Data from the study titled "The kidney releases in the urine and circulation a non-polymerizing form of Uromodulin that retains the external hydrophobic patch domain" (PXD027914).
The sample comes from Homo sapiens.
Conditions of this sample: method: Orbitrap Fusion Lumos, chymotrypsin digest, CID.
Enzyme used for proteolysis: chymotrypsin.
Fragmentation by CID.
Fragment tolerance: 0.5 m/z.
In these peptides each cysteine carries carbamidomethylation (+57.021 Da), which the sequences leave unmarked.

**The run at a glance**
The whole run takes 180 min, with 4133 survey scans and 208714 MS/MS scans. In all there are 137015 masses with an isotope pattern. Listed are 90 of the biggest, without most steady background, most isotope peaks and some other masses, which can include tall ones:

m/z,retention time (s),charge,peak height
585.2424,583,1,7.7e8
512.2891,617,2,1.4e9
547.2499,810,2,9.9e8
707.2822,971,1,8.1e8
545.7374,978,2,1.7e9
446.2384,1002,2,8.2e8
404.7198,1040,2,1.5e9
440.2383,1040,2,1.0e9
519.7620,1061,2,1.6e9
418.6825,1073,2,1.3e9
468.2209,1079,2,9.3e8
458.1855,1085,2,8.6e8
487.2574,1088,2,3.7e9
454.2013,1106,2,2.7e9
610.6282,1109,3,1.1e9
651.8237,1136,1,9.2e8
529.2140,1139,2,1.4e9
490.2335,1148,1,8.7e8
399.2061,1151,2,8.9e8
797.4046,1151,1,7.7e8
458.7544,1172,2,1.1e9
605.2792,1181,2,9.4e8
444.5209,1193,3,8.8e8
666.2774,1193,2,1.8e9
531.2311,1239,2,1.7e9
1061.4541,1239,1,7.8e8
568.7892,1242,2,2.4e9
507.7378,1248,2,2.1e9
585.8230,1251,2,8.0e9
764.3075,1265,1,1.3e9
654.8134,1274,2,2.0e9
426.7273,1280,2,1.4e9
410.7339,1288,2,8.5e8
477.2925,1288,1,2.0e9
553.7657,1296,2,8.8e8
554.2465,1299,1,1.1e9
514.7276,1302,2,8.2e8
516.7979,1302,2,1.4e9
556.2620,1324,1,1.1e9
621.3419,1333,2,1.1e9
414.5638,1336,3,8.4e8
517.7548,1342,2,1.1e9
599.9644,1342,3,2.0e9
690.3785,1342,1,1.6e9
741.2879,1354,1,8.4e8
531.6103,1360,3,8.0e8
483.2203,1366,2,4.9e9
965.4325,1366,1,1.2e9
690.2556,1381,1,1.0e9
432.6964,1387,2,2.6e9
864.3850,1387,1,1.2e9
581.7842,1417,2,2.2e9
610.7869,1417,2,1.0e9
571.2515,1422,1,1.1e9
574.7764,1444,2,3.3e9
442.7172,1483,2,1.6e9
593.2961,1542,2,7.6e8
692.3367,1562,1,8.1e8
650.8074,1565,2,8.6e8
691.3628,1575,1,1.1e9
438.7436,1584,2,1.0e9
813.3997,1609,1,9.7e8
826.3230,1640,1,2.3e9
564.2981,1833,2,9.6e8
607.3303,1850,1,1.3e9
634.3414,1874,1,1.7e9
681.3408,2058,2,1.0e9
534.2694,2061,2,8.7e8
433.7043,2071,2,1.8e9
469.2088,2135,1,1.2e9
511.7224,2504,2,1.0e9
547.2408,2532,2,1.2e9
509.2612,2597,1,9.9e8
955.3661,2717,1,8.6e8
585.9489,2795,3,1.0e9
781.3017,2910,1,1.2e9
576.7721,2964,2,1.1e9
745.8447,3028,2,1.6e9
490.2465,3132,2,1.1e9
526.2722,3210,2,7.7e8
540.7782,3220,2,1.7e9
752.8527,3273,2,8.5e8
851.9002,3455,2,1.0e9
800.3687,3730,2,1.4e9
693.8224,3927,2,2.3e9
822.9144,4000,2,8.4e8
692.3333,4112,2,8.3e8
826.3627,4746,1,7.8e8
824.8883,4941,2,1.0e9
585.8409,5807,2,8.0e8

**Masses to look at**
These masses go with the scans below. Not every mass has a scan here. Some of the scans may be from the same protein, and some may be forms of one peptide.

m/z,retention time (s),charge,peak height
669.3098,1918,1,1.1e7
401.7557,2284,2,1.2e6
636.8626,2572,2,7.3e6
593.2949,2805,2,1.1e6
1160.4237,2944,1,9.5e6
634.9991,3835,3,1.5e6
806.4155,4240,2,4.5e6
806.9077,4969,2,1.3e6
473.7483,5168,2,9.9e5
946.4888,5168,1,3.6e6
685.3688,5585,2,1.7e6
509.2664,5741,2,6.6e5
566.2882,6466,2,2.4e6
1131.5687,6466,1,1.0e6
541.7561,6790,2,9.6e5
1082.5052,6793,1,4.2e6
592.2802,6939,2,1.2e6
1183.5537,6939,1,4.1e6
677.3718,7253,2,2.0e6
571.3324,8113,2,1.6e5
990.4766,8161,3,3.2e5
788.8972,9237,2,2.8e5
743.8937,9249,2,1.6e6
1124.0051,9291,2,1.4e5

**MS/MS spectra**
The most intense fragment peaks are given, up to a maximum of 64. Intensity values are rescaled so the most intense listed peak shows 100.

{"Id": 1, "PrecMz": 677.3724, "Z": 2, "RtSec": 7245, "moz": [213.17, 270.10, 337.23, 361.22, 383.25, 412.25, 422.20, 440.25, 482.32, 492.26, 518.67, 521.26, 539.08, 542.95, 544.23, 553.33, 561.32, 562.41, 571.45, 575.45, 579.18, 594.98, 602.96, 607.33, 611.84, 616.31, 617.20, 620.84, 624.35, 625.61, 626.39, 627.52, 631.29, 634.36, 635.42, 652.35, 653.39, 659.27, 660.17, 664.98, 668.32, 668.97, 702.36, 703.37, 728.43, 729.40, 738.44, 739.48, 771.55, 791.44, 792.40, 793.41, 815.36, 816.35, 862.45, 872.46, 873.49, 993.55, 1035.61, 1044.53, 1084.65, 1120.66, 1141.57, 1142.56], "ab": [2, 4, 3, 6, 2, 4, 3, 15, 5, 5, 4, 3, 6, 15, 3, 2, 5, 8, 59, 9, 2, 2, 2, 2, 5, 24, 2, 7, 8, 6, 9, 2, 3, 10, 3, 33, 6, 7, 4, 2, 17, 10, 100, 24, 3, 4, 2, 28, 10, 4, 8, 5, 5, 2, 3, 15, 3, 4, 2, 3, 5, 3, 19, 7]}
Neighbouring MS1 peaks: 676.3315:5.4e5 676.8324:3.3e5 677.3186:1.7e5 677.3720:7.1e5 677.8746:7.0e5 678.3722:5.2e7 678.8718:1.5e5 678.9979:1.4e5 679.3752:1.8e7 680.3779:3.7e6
Fragment annotation: 361.22 y2 +RW; 492.26 y3 +M; 702.36 y5 +PI; 815.36 y6 +I; 872.46 y7 +G; 1084.65 y9 +PD; 542.95 y9^2; 1141.57 y10 +G; 571.45 y10^2; 620.84 y11^2 +V; 213.17 b2 +LV; 270.10 b3 +G; 482.32 b5 +PD; 652.35 b7 +GI; 862.45 b9 +PI; 993.55 b10 +M; 575.45 b11^2 +R; 562.41 y10-H2O^2; 521.26 b6-H2O; 634.36 b7-H2O; 624.35 a7; 668.32 prec-H2O^2; 635.42 b7-H2O 13C; 653.39 b7 13C; 703.37 y5 13C; 816.35 y6 13C; 873.49 y7 13C; 1142.56 y10 13C
Potential peptides:
  LVGPDGIPIMRW, probability 99%
From: Glutathione peroxidase 3 (GPX3, P22352)

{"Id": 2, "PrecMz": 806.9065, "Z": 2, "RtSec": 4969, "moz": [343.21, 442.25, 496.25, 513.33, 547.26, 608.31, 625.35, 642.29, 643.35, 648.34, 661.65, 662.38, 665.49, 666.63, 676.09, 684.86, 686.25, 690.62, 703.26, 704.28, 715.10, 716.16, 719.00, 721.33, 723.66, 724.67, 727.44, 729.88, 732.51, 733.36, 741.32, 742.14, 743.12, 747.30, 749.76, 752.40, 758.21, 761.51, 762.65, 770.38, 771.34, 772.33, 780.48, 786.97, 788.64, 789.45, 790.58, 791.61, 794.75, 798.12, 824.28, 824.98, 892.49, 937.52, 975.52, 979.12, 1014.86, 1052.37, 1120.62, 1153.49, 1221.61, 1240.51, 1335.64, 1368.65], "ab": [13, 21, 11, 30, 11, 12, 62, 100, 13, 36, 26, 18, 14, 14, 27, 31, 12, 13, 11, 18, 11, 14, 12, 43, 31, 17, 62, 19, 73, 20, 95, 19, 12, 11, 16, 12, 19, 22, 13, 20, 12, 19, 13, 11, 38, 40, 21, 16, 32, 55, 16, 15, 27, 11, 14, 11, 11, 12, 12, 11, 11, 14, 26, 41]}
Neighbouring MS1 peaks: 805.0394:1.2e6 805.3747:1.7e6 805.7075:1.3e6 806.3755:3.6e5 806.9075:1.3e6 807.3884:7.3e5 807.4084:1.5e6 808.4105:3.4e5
Fragment annotation: 690.62 y6; 892.49 y8 +TT; 1120.62 y10 +N(+0.98)I; 1221.61 y11 +T; 1335.64 y12 +N; 608.31 b5; 721.33 b6 +I; 1052.37 b9 +TTE; 1153.49 b10 +T; 1240.51 b11 +S; 1368.65 b12 +K; 684.86 b12^2; 442.25 y4-H2O; 703.26 b6-H2O; 704.28 b6-NH3; 798.12 prec-H2O^2
Potential peptides:
  NYNTN(+0.98)ITTETSKIL, probability 95%
From: Angiotensin-converting enzyme (ACE, P12821)

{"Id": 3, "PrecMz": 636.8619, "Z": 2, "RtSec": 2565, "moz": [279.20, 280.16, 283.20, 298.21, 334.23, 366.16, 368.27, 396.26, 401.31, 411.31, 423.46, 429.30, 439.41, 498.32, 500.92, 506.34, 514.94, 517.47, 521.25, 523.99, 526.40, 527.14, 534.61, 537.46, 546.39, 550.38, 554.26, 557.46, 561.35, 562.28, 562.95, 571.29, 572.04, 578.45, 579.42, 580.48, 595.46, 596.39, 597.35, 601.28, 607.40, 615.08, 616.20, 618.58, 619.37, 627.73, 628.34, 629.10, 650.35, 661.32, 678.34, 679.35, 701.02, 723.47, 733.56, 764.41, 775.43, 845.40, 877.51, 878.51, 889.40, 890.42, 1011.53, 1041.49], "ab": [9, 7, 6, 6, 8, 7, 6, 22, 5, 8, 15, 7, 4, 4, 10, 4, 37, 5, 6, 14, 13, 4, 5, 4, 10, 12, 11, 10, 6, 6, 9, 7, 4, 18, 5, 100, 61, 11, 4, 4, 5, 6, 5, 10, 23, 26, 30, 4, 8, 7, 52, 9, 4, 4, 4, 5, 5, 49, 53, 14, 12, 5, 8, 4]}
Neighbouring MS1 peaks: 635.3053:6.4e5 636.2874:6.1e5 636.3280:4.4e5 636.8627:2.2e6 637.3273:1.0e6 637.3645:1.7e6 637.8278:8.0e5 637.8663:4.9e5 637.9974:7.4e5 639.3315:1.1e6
Fragment annotation: 401.31 y3 +RLL; 498.32 y4 +P; 595.46 y5 +P; 298.21 y5^2; 723.47 y6 +Q; 877.51 y8 +PG; 439.41 y8^2; 517.47 y9^2 +R; 396.26 b3 +(-17.03)-QQR; 550.38 b5 +PG; 678.34 b6 +Q; 775.43 b7 +P; 514.94 b9^2 +PR; 578.45 y5-NH3; 661.32 b6-NH3; 1011.53 b9-NH3; 368.27 a3; 650.35 a6; 628.34 prec-H2O^2; 579.42 y5-NH3 13C; 596.39 y5 13C; 679.35 b6 13C; 878.51 y8 13C
Potential peptides:
  (-17.03)-QQRPGQPPRLL, probability 99%
From: Probable non-functional immunoglobulin kappa variable 2D-24 (IGKV2D-24, A0A075B6R9) (or a close relative)

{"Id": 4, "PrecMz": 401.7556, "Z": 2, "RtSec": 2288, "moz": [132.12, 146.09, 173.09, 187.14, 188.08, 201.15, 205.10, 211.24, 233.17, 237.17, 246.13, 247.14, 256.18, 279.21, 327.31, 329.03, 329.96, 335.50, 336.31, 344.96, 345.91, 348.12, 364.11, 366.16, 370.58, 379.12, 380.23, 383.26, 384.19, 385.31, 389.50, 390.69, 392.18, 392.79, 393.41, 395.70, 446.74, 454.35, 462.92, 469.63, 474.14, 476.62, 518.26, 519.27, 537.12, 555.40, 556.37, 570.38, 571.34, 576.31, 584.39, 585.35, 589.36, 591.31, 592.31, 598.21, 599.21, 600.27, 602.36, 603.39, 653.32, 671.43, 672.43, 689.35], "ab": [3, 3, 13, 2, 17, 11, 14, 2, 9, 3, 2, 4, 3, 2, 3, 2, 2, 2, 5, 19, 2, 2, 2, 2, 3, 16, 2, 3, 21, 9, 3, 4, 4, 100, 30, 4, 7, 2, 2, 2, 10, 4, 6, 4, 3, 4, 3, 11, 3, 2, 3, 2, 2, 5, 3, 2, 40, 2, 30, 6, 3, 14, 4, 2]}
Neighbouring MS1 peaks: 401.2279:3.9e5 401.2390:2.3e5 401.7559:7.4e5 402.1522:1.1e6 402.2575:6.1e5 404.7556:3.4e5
Fragment annotation: 132.12 y1 +L; 233.17 y2 +T; 602.36 y5 +KQL; 689.35 y6 +S; 201.15 b2 +LS; 570.38 b5 +KQL; 671.43 b6 +T; 584.39 y5-H2O; 653.32 b6-H2O; 173.09 a2; 392.79 prec-H2O^2; 571.34 b5 13C; 603.39 y5 13C
Potential peptides:
  LSKQLTL, probability 40%
  LSQLKTL, probability 30%
  LSKLQTI, probability 15%
More than one sequence is compatible with the scan.

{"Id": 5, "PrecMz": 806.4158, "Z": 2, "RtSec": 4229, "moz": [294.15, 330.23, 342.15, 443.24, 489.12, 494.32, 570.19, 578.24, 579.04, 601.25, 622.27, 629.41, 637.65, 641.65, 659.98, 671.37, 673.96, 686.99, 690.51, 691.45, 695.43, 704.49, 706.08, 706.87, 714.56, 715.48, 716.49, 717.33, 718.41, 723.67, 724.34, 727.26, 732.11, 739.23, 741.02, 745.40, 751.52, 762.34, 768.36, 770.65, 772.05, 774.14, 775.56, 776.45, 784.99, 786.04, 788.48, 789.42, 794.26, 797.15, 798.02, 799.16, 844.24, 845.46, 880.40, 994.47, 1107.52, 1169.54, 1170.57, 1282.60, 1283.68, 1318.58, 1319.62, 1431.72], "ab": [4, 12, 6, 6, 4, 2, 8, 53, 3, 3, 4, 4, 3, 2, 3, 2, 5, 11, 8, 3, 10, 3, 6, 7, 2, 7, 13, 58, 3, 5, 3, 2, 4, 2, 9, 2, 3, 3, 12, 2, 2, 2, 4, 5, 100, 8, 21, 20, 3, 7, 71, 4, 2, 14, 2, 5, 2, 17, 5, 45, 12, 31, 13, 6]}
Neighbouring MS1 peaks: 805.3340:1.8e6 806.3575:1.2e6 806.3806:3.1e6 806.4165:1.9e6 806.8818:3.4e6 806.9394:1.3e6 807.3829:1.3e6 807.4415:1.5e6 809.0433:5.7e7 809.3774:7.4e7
Fragment annotation: 330.23 y3 +PTL; 1282.60 b12; 741.02 b14^2 +PT; 1169.54 b11 or y11; 1283.68 b12 13C
Potential peptides:
  GKQEPGENSEILPTL, probability 60%
From: Glutathione peroxidase 3 (GPX3, P22352), if the peptide is right

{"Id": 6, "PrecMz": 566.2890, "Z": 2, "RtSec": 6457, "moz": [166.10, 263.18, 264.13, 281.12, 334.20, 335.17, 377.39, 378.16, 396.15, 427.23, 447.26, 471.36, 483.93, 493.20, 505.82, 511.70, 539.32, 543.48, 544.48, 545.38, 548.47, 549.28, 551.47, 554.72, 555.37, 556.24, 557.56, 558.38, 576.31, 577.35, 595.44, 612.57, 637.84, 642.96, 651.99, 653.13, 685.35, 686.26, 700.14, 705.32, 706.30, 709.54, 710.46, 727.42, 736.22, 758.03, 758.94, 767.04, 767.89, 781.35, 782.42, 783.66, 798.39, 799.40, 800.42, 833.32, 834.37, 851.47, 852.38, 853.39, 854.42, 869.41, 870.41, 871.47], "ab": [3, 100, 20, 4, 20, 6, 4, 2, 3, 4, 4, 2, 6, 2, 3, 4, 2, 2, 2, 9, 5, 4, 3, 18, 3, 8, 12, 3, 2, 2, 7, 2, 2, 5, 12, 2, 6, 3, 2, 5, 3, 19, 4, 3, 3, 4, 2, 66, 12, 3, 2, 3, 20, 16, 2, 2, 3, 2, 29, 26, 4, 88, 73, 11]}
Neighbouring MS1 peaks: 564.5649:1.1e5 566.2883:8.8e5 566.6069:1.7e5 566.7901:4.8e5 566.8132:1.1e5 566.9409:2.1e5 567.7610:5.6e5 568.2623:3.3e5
Fragment annotation: 166.10 y1 +F; 263.18 y2 +P; 334.20 y3 +A; 447.26 y4 +L; 576.31 y5 +E; 705.32 y6 +E; 833.32 y7 +Q; 427.23 b4; 556.24 b5 +E; 685.35 b6 +E; 798.39 b7 +L; 869.41 b8 +A; 281.12 b3-H2O; 539.32 b5-NH3; 781.35 b7-NH3; 851.47 b8-H2O; 852.38 b8-NH3; 557.56 prec-H2O^2; 686.26 b6 13C
Potential peptides:
  NALQEELAPF, probability 99%
From: Glutathione peroxidase 3 (GPX3, P22352)

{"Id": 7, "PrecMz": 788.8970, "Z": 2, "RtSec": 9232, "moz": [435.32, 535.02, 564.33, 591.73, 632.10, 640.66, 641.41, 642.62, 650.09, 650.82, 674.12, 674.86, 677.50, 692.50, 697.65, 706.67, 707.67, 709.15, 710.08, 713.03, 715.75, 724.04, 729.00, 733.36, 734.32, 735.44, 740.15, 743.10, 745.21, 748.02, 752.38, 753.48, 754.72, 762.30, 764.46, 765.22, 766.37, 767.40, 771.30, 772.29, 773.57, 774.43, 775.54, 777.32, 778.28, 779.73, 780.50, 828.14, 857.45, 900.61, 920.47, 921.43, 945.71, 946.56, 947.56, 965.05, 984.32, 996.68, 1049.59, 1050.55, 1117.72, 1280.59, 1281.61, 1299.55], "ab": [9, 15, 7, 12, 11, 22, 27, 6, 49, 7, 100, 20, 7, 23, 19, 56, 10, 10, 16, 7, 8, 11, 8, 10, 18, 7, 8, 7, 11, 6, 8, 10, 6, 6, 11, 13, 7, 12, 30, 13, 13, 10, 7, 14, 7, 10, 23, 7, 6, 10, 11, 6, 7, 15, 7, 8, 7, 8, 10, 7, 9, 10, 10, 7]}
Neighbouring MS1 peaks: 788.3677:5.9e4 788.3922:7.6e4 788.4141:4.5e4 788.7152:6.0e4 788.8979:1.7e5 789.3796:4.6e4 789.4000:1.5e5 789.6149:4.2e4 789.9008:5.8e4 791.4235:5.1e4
Fragment annotation: 435.32 y3 +RLF; 564.33 y4 +E; 677.50 y5 +L; 920.47 y7 +QD; 1049.59 y8 +E; 674.12 y11^2 +PSL; 650.09 b11^2; 706.67 b12^2 +L; 767.40 b7-H2O; 1280.59 b11-H2O; 779.73 prec-H2O^2; 921.43 y7 13C; 1050.55 y8 13C
Potential peptides:
  ETPSLEQDLERLF, probability 99%
From: Angiotensin-converting enzyme (ACE, P12821)

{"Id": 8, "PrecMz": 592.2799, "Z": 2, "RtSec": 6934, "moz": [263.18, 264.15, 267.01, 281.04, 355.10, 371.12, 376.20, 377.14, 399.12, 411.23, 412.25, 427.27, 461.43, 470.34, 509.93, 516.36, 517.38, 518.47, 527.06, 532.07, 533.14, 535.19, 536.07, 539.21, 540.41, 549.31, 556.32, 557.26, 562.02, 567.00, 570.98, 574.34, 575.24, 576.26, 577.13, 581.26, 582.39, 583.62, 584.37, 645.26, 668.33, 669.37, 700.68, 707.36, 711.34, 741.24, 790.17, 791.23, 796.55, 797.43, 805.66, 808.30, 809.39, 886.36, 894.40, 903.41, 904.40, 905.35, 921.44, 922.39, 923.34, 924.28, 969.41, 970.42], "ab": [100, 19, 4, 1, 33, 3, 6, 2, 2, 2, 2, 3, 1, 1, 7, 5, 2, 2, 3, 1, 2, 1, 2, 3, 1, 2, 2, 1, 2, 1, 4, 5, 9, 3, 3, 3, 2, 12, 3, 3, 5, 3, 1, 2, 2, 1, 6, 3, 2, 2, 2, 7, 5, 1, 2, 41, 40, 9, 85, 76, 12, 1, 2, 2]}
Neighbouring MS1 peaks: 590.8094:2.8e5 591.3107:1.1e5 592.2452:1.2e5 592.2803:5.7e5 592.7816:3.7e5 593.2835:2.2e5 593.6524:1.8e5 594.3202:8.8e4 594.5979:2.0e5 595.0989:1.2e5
Fragment annotation: 263.18 y2 +PF; 376.20 y3 +I; 539.21 y4 +Y; 668.33 y5 +E; 516.36 b5; 645.26 b6 +E; 808.30 b7 +Y; 921.44 b8 +I; 903.41 b8-H2O; 583.62 prec-H2O^2; 377.14 y3 13C; 517.38 b5 13C
Potential peptides:
  TIDGEEYIPF, probability 99%
From: Glutathione peroxidase 3 (GPX3, P22352)

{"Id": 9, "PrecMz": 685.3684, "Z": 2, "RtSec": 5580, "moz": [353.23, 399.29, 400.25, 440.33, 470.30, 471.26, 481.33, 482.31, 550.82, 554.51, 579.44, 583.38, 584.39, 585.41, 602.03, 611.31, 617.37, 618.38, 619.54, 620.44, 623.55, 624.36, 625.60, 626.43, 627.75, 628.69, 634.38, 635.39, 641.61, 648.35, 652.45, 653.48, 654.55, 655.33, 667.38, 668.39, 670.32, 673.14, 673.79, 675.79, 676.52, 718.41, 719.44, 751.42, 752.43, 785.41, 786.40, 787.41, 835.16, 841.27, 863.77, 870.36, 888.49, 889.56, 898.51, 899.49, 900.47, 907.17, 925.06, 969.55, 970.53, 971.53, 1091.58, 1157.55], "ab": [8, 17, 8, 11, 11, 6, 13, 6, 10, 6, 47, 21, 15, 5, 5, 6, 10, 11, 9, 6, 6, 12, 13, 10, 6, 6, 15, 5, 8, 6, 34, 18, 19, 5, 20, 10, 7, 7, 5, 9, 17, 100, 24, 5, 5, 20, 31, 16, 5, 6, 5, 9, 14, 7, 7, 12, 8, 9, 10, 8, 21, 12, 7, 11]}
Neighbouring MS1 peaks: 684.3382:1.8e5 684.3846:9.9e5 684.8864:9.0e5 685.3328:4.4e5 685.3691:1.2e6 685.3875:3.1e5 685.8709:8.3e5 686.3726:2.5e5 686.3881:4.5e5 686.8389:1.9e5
Compared with scan 1, this peptide measures about 15.99 Da heavier. Recurring here: scan 1's b7. Moved by the same mass, divided by the ion's charge: scan 1's y5 to 718.41, y7 to 888.49, y9^2 to 550.82, y10 to 1157.55, y10^2 to 579.44.
Fragment annotation: 718.41 y5; 888.49 y7 +GI; 550.82 y9^2 +PD; 1157.55 y10 +G; 579.44 y10^2; 652.45 b7; 634.38 b7-H2O; 676.52 prec-H2O^2; 635.39 b7-H2O 13C; 653.48 b7 13C; 719.44 y5 13C; 889.56 y7 13C
Potential peptides:
  LVGPDGIPIM(+15.99)RW, probability 99%
From: Glutathione peroxidase 3 (GPX3, P22352)

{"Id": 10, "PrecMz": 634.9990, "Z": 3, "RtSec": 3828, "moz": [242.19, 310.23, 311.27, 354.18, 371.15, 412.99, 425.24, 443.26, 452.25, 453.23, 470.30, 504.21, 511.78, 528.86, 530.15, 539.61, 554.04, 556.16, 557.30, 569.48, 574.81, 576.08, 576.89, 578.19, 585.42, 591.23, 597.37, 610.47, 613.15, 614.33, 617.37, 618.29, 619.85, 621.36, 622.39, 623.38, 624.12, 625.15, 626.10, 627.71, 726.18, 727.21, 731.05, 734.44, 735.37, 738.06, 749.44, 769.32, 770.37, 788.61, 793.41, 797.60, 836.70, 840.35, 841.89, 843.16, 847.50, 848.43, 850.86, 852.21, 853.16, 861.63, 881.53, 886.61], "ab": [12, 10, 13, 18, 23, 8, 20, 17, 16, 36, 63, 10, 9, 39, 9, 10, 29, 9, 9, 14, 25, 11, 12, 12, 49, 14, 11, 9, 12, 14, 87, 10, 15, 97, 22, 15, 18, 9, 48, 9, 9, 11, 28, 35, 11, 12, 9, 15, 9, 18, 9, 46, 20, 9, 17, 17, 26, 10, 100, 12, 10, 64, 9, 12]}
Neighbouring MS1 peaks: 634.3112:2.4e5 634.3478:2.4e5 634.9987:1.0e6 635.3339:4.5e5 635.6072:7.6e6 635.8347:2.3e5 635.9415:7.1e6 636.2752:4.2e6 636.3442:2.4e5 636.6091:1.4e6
Fragment annotation: 310.23 y2 +KY; 621.36 y5 +PTL; 734.44 y6 +L; 847.50 y7 +I; 731.05 y13^2; 443.26 b4; 597.37 b6 +PG; 840.35 b8 +EN; 528.86 b10^2 +SE; 585.42 b11^2 +I; 797.60 b15^2; 861.63 b16^2 +K; 425.24 b4-H2O; 622.39 y5 13C; 735.37 y6 13C; 848.43 y7 13C
Potential peptides:
  GKQEPGENSEILPTLKY, probability 99%
From: Glutathione peroxidase 3 (GPX3, P22352)

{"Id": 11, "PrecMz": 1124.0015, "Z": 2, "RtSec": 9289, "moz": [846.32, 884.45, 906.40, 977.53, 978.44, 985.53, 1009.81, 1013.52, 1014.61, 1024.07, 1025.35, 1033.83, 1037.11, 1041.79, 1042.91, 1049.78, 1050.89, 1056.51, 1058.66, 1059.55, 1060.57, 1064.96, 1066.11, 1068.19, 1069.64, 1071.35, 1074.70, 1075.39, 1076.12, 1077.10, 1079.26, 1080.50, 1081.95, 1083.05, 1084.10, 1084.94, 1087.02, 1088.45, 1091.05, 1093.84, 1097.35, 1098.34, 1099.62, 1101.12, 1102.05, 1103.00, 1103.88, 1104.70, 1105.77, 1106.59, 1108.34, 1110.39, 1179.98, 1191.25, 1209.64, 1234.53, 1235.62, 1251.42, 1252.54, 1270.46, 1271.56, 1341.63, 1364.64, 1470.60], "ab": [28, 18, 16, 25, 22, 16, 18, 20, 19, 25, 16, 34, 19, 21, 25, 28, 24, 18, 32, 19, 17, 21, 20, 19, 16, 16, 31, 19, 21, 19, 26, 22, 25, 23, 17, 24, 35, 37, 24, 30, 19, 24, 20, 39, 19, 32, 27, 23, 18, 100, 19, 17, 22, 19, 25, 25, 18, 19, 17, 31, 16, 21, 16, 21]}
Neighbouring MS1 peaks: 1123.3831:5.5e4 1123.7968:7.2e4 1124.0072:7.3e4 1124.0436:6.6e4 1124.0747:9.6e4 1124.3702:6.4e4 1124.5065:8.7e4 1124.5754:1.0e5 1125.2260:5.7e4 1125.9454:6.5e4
Fragment annotation: 906.40 y7; 977.53 y8 +A; 1106.59 y9 +E; 1234.53 y10 +Q; 884.45 b8; 1013.52 b9 +E; 1270.46 b11 +QE; 1341.63 b12 +A; 1470.60 b13 +E; 1235.62 y10 13C; 1271.56 b11 13C
Potential peptides:
  LQAELEEAEQEAEEQMEQL, probability 90%
From: Vacuolar protein sorting-associated protein 37D (VPS37D, Q86XT2)

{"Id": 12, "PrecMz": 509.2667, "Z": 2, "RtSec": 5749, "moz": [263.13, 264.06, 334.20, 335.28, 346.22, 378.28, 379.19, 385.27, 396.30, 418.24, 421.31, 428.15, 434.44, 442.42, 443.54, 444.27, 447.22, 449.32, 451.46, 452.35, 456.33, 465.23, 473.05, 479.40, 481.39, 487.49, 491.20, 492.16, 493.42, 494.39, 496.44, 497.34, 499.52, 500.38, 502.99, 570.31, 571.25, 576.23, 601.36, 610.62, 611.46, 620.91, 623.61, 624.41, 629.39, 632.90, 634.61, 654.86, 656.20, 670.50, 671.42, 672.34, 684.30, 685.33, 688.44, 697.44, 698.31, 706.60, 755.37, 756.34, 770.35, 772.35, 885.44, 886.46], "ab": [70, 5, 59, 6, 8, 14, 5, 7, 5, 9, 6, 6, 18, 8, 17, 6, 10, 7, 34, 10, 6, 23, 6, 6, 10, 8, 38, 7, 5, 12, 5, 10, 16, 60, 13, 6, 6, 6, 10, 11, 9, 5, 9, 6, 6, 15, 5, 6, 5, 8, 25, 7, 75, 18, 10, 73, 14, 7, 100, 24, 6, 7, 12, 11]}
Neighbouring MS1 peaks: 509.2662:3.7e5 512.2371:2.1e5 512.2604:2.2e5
Compared with scan 6, this peptide measures about 114.04 Da lighter. Shared peaks include scan 6's y2, y3, y4 and y5. Shifted by that mass: scan 6's b6 to 571.25 (b5 here), b7 to 684.30 (b6 here), b8 to 755.37 (b7 here).
Fragment annotation: 263.13 y2 +PF; 334.20 y3 +A; 447.22 y4 +L; 576.23 y5 +E; 571.25 b5; 684.30 b6 +L; 755.37 b7 +A; 500.38 prec-H2O^2; 685.33 b6 13C; 756.34 b7 13C
Potential peptides:
  ALQEELAPF, probability 99%
From: Glutathione peroxidase 3 (GPX3, P22352)

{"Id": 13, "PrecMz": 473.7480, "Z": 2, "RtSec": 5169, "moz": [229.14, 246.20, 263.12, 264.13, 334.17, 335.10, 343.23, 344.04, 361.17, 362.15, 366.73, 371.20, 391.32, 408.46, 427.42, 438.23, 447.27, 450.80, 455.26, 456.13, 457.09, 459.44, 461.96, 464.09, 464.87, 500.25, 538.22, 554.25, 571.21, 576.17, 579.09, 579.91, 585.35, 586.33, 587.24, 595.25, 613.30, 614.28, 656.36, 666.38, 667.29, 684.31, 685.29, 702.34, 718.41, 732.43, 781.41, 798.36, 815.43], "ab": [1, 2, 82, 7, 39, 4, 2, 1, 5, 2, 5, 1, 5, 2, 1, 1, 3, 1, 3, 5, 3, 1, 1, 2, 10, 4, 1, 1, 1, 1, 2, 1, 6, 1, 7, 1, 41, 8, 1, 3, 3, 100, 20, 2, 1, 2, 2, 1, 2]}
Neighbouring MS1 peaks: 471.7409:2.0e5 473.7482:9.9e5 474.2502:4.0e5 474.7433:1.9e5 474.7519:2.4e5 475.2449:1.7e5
Compared with scan 12, this peptide measures about 71.04 Da lighter. The peaks in common include scan 12's y2, y3 and y4. Shifted by that mass: scan 12's b5 to 500.25 (b4 here), b6 to 613.30 (b5 here), b7 to 684.31 (b6 here).
Fragment annotation: 263.12 y2 +PF; 334.17 y3 +A; 447.27 y4 +L; 500.25 b4; 613.30 b5 +L; 684.31 b6 +A; 781.41 b7 +P; 815.43 y7-H2O; 666.38 b6-H2O; 667.29 b6-NH3; 585.35 a5; 464.87 prec-H2O^2; 614.28 b5 13C; 685.29 b6 13C
Potential peptides:
  LQEELAPF, probability 99%
From: Glutathione peroxidase 3 (GPX3, P22352)

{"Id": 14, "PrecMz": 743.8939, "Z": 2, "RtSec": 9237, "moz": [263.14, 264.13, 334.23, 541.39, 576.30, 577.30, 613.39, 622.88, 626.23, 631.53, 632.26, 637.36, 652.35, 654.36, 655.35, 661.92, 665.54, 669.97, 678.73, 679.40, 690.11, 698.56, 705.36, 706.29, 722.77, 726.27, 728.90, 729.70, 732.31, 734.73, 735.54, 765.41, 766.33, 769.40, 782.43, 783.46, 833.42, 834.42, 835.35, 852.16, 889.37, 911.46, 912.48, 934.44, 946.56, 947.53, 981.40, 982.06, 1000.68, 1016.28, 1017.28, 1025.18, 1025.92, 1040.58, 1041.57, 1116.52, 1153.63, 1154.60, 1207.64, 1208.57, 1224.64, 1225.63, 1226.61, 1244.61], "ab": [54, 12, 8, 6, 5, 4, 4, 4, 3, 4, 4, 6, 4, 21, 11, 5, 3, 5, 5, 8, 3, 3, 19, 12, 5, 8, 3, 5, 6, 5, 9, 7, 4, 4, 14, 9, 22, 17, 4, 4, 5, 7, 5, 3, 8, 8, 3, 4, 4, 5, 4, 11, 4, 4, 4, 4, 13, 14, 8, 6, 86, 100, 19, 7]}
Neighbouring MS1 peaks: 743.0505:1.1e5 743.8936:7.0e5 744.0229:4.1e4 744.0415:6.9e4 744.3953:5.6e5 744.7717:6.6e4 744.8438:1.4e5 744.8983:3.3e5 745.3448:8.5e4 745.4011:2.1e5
Against scan 6, the neutral mass is about 355.21 Da heavier. Recurring here: scan 6's y2, y3, y5, y6 and y7. Moved by the same mass: scan 6's b4 to 782.43 (b7 here), b5 to 911.46 (b8 here), b6 to 1040.58 (b9 here), b7 to 1153.63 (b10 here), b8 to 1224.64 (b11 here).
Fragment annotation: 263.14 y2 +PF; 334.23 y3 +A; 576.30 y5 +EL; 705.36 y6 +E; 833.42 y7 +Q; 946.56 y8 +L; 1244.61 y11 +LNA; 541.39 b5; 654.36 b6 +L; 782.43 b7 +Q; 911.46 b8 +E; 1040.58 b9 +E; 1153.63 b10 +L; 1224.64 b11 +A; 637.36 b6-NH3; 765.41 b7-NH3; 1207.64 b11-NH3; 655.35 b6 13C; 766.33 b7-NH3 13C; 783.46 b7 13C; 912.48 b8 13C; 1208.57 b11-NH3 13C
Potential peptides:
  IELNALQEELAPF, probability 99%
From: Glutathione peroxidase 3 (GPX3, P22352)

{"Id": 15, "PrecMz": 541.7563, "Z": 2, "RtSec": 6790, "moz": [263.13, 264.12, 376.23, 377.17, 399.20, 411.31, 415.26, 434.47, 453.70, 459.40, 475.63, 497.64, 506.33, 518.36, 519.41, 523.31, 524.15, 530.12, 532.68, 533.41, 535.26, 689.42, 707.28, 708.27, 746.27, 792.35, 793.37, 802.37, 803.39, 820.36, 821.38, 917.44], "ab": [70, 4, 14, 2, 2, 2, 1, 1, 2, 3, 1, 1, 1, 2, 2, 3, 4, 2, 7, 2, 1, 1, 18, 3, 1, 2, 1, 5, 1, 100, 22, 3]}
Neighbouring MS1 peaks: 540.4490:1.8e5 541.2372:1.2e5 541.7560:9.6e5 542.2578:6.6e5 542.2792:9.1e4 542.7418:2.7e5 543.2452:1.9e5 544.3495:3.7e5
Compared with scan 8, this peptide measures about 101.05 Da lighter. Shared peaks include scan 8's y2 and y3. Shifted by that mass: that scan's b7 to 707.28 (b6 here), b8 to 820.36 (b7 here).
Fragment annotation: 263.13 y2 +PF; 376.23 y3 +I; 707.28 b6; 820.36 b7 +I; 917.44 b8 +P; 802.37 b7-H2O; 532.68 prec-H2O^2; 377.17 y3 13C; 708.27 b6 13C; 803.39 b7-H2O 13C; 821.38 b7 13C
Potential peptides:
  IDGEEYIPF, probability 99%
From: Glutathione peroxidase 3 (GPX3, P22352)

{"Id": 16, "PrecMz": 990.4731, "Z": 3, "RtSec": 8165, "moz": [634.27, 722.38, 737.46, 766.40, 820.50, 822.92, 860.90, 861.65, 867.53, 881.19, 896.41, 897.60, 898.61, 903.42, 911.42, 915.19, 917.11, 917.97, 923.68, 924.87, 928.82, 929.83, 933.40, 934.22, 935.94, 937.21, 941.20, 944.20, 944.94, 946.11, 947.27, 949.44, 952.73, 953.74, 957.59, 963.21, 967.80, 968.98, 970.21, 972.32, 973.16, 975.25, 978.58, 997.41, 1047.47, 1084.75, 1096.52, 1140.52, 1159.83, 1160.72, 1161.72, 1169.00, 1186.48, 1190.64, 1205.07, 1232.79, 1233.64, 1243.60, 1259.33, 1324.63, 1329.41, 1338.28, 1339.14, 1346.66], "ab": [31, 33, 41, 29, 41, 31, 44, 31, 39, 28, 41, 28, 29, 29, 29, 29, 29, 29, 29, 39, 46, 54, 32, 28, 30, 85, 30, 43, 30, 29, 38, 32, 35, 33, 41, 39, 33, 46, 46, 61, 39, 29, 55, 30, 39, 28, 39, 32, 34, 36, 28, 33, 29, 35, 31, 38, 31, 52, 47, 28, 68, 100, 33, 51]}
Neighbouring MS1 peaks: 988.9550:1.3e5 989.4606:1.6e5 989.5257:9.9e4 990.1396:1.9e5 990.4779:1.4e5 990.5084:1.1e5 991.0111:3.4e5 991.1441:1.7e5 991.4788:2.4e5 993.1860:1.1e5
Fragment annotation: 896.41 y8; 997.41 y9 +T; 1096.52 y10 +V; 1324.63 y12 +DL; 860.90 y16^2; 766.40 b13^2; 822.92 b14^2 +I; 937.21 b16^2 +DL; 1338.28 b24^2; 1259.33 y23^2 or b22^2; 897.60 y8 13C
Potential peptides:
  QWHPPLPDNYPEGIDLVTDEAEASKF isolated at M+1, probability 90%
From: Angiotensin-converting enzyme (ACE, P12821)

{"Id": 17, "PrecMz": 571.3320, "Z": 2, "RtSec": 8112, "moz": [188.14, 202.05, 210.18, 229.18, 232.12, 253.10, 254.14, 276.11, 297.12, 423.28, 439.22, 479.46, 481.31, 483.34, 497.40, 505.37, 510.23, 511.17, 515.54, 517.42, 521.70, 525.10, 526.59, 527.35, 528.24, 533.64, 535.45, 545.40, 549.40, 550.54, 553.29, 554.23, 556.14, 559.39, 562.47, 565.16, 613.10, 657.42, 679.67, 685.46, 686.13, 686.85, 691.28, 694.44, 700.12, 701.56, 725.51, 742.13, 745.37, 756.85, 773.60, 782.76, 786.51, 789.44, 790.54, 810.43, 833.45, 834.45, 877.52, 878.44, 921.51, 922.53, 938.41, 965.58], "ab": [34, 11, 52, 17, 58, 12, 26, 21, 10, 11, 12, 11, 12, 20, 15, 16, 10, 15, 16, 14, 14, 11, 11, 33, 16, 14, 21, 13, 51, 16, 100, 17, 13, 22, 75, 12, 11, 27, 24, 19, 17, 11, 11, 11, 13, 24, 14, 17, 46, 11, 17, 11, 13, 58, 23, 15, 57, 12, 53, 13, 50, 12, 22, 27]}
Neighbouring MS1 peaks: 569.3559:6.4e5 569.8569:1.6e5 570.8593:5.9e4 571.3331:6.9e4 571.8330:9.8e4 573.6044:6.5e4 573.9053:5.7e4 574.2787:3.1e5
Fragment annotation: none made
Potential peptides: unassigned

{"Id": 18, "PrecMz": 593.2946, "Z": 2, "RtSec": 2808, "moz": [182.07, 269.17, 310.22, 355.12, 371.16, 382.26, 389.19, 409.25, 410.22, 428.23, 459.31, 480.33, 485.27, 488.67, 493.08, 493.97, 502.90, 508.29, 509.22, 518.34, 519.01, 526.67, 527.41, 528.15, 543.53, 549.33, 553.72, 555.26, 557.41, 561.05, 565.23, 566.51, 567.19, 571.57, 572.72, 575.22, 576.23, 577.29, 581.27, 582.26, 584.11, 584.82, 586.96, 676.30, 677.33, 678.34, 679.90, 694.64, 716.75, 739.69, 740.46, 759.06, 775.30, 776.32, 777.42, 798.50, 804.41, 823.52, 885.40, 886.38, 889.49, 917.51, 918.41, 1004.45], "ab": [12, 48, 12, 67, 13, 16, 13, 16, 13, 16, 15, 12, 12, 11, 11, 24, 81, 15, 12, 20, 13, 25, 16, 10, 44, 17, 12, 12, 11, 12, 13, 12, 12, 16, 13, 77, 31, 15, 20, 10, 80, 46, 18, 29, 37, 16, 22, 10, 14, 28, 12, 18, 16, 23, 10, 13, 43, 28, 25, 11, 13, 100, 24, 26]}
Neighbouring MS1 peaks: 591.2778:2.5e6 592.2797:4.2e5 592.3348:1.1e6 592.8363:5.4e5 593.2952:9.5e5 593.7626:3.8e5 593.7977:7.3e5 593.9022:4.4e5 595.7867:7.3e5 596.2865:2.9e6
Fragment annotation: 182.07 y1 +Y; 269.17 y2 +S; 382.26 y3 +L; 885.40 y7; 804.41 b7; 917.51 b8 +L; 1004.45 b9 +S; 502.90 b9^2; 889.49 a8; 584.11 prec-H2O^2; 886.38 y7 13C; 918.41 b8 13C
Potential peptides:
  SNVKM(+15.99)DILSY, probability 99%
From: Glutathione peroxidase 3 (GPX3, P22352)

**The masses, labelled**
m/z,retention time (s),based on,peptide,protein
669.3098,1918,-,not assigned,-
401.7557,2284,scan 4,LSKQLTL (only a guess),-
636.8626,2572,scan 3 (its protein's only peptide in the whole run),(-17.03)-QQRPGQPPRLL,IGKV2D-24 (or a close relative) (rests on one peptide)
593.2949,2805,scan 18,SNVKM(+15.99)DILSY,GPX3
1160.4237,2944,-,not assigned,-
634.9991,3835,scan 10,GKQEPGENSEILPTLKY,GPX3
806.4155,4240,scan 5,GKQEPGENSEILPTL (uncertain),"GPX3, if the peptide is right"
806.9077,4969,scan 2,NYNTN(+0.98)ITTETSKIL,ACE
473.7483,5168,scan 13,LQEELAPF,GPX3
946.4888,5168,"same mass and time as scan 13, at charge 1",LQEELAPF,GPX3
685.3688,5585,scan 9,LVGPDGIPIM(+15.99)RW,GPX3
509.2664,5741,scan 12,ALQEELAPF,GPX3
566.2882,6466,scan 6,NALQEELAPF,GPX3
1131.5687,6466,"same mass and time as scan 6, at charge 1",NALQEELAPF,GPX3
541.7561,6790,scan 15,IDGEEYIPF,GPX3
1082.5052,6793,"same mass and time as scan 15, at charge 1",IDGEEYIPF,GPX3
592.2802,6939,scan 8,TIDGEEYIPF,GPX3
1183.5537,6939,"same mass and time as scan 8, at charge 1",TIDGEEYIPF,GPX3
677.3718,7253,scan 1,LVGPDGIPIMRW,GPX3
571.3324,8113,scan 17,not assigned,-
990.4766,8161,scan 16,QWHPPLPDNYPEGIDLVTDEAEASKF isolated at M+1,ACE
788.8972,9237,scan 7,ETPSLEQDLERLF,ACE
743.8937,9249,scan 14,IELNALQEELAPF,GPX3
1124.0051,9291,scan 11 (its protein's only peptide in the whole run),LQAELEEAEQEAEEQMEQL,VPS37D (rests on one peptide)

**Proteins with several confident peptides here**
- Scans 1, 6, 8, 9, 10, 12, 13, 14, 15 and 18: 9 peptides of Glutathione peroxidase 3 (GPX3, P22352). These scans cover residues 47-56, 80-92, 105-121, 187-198 and 205-214 of its 226 residues. Scan 5 may belong here too.
- Scans 2, 7 and 16: 3 peptides of Angiotensin-converting enzyme (ACE, P12821). These scans cover residues 627-652, 673-686 and 830-842 of its 1306 residues.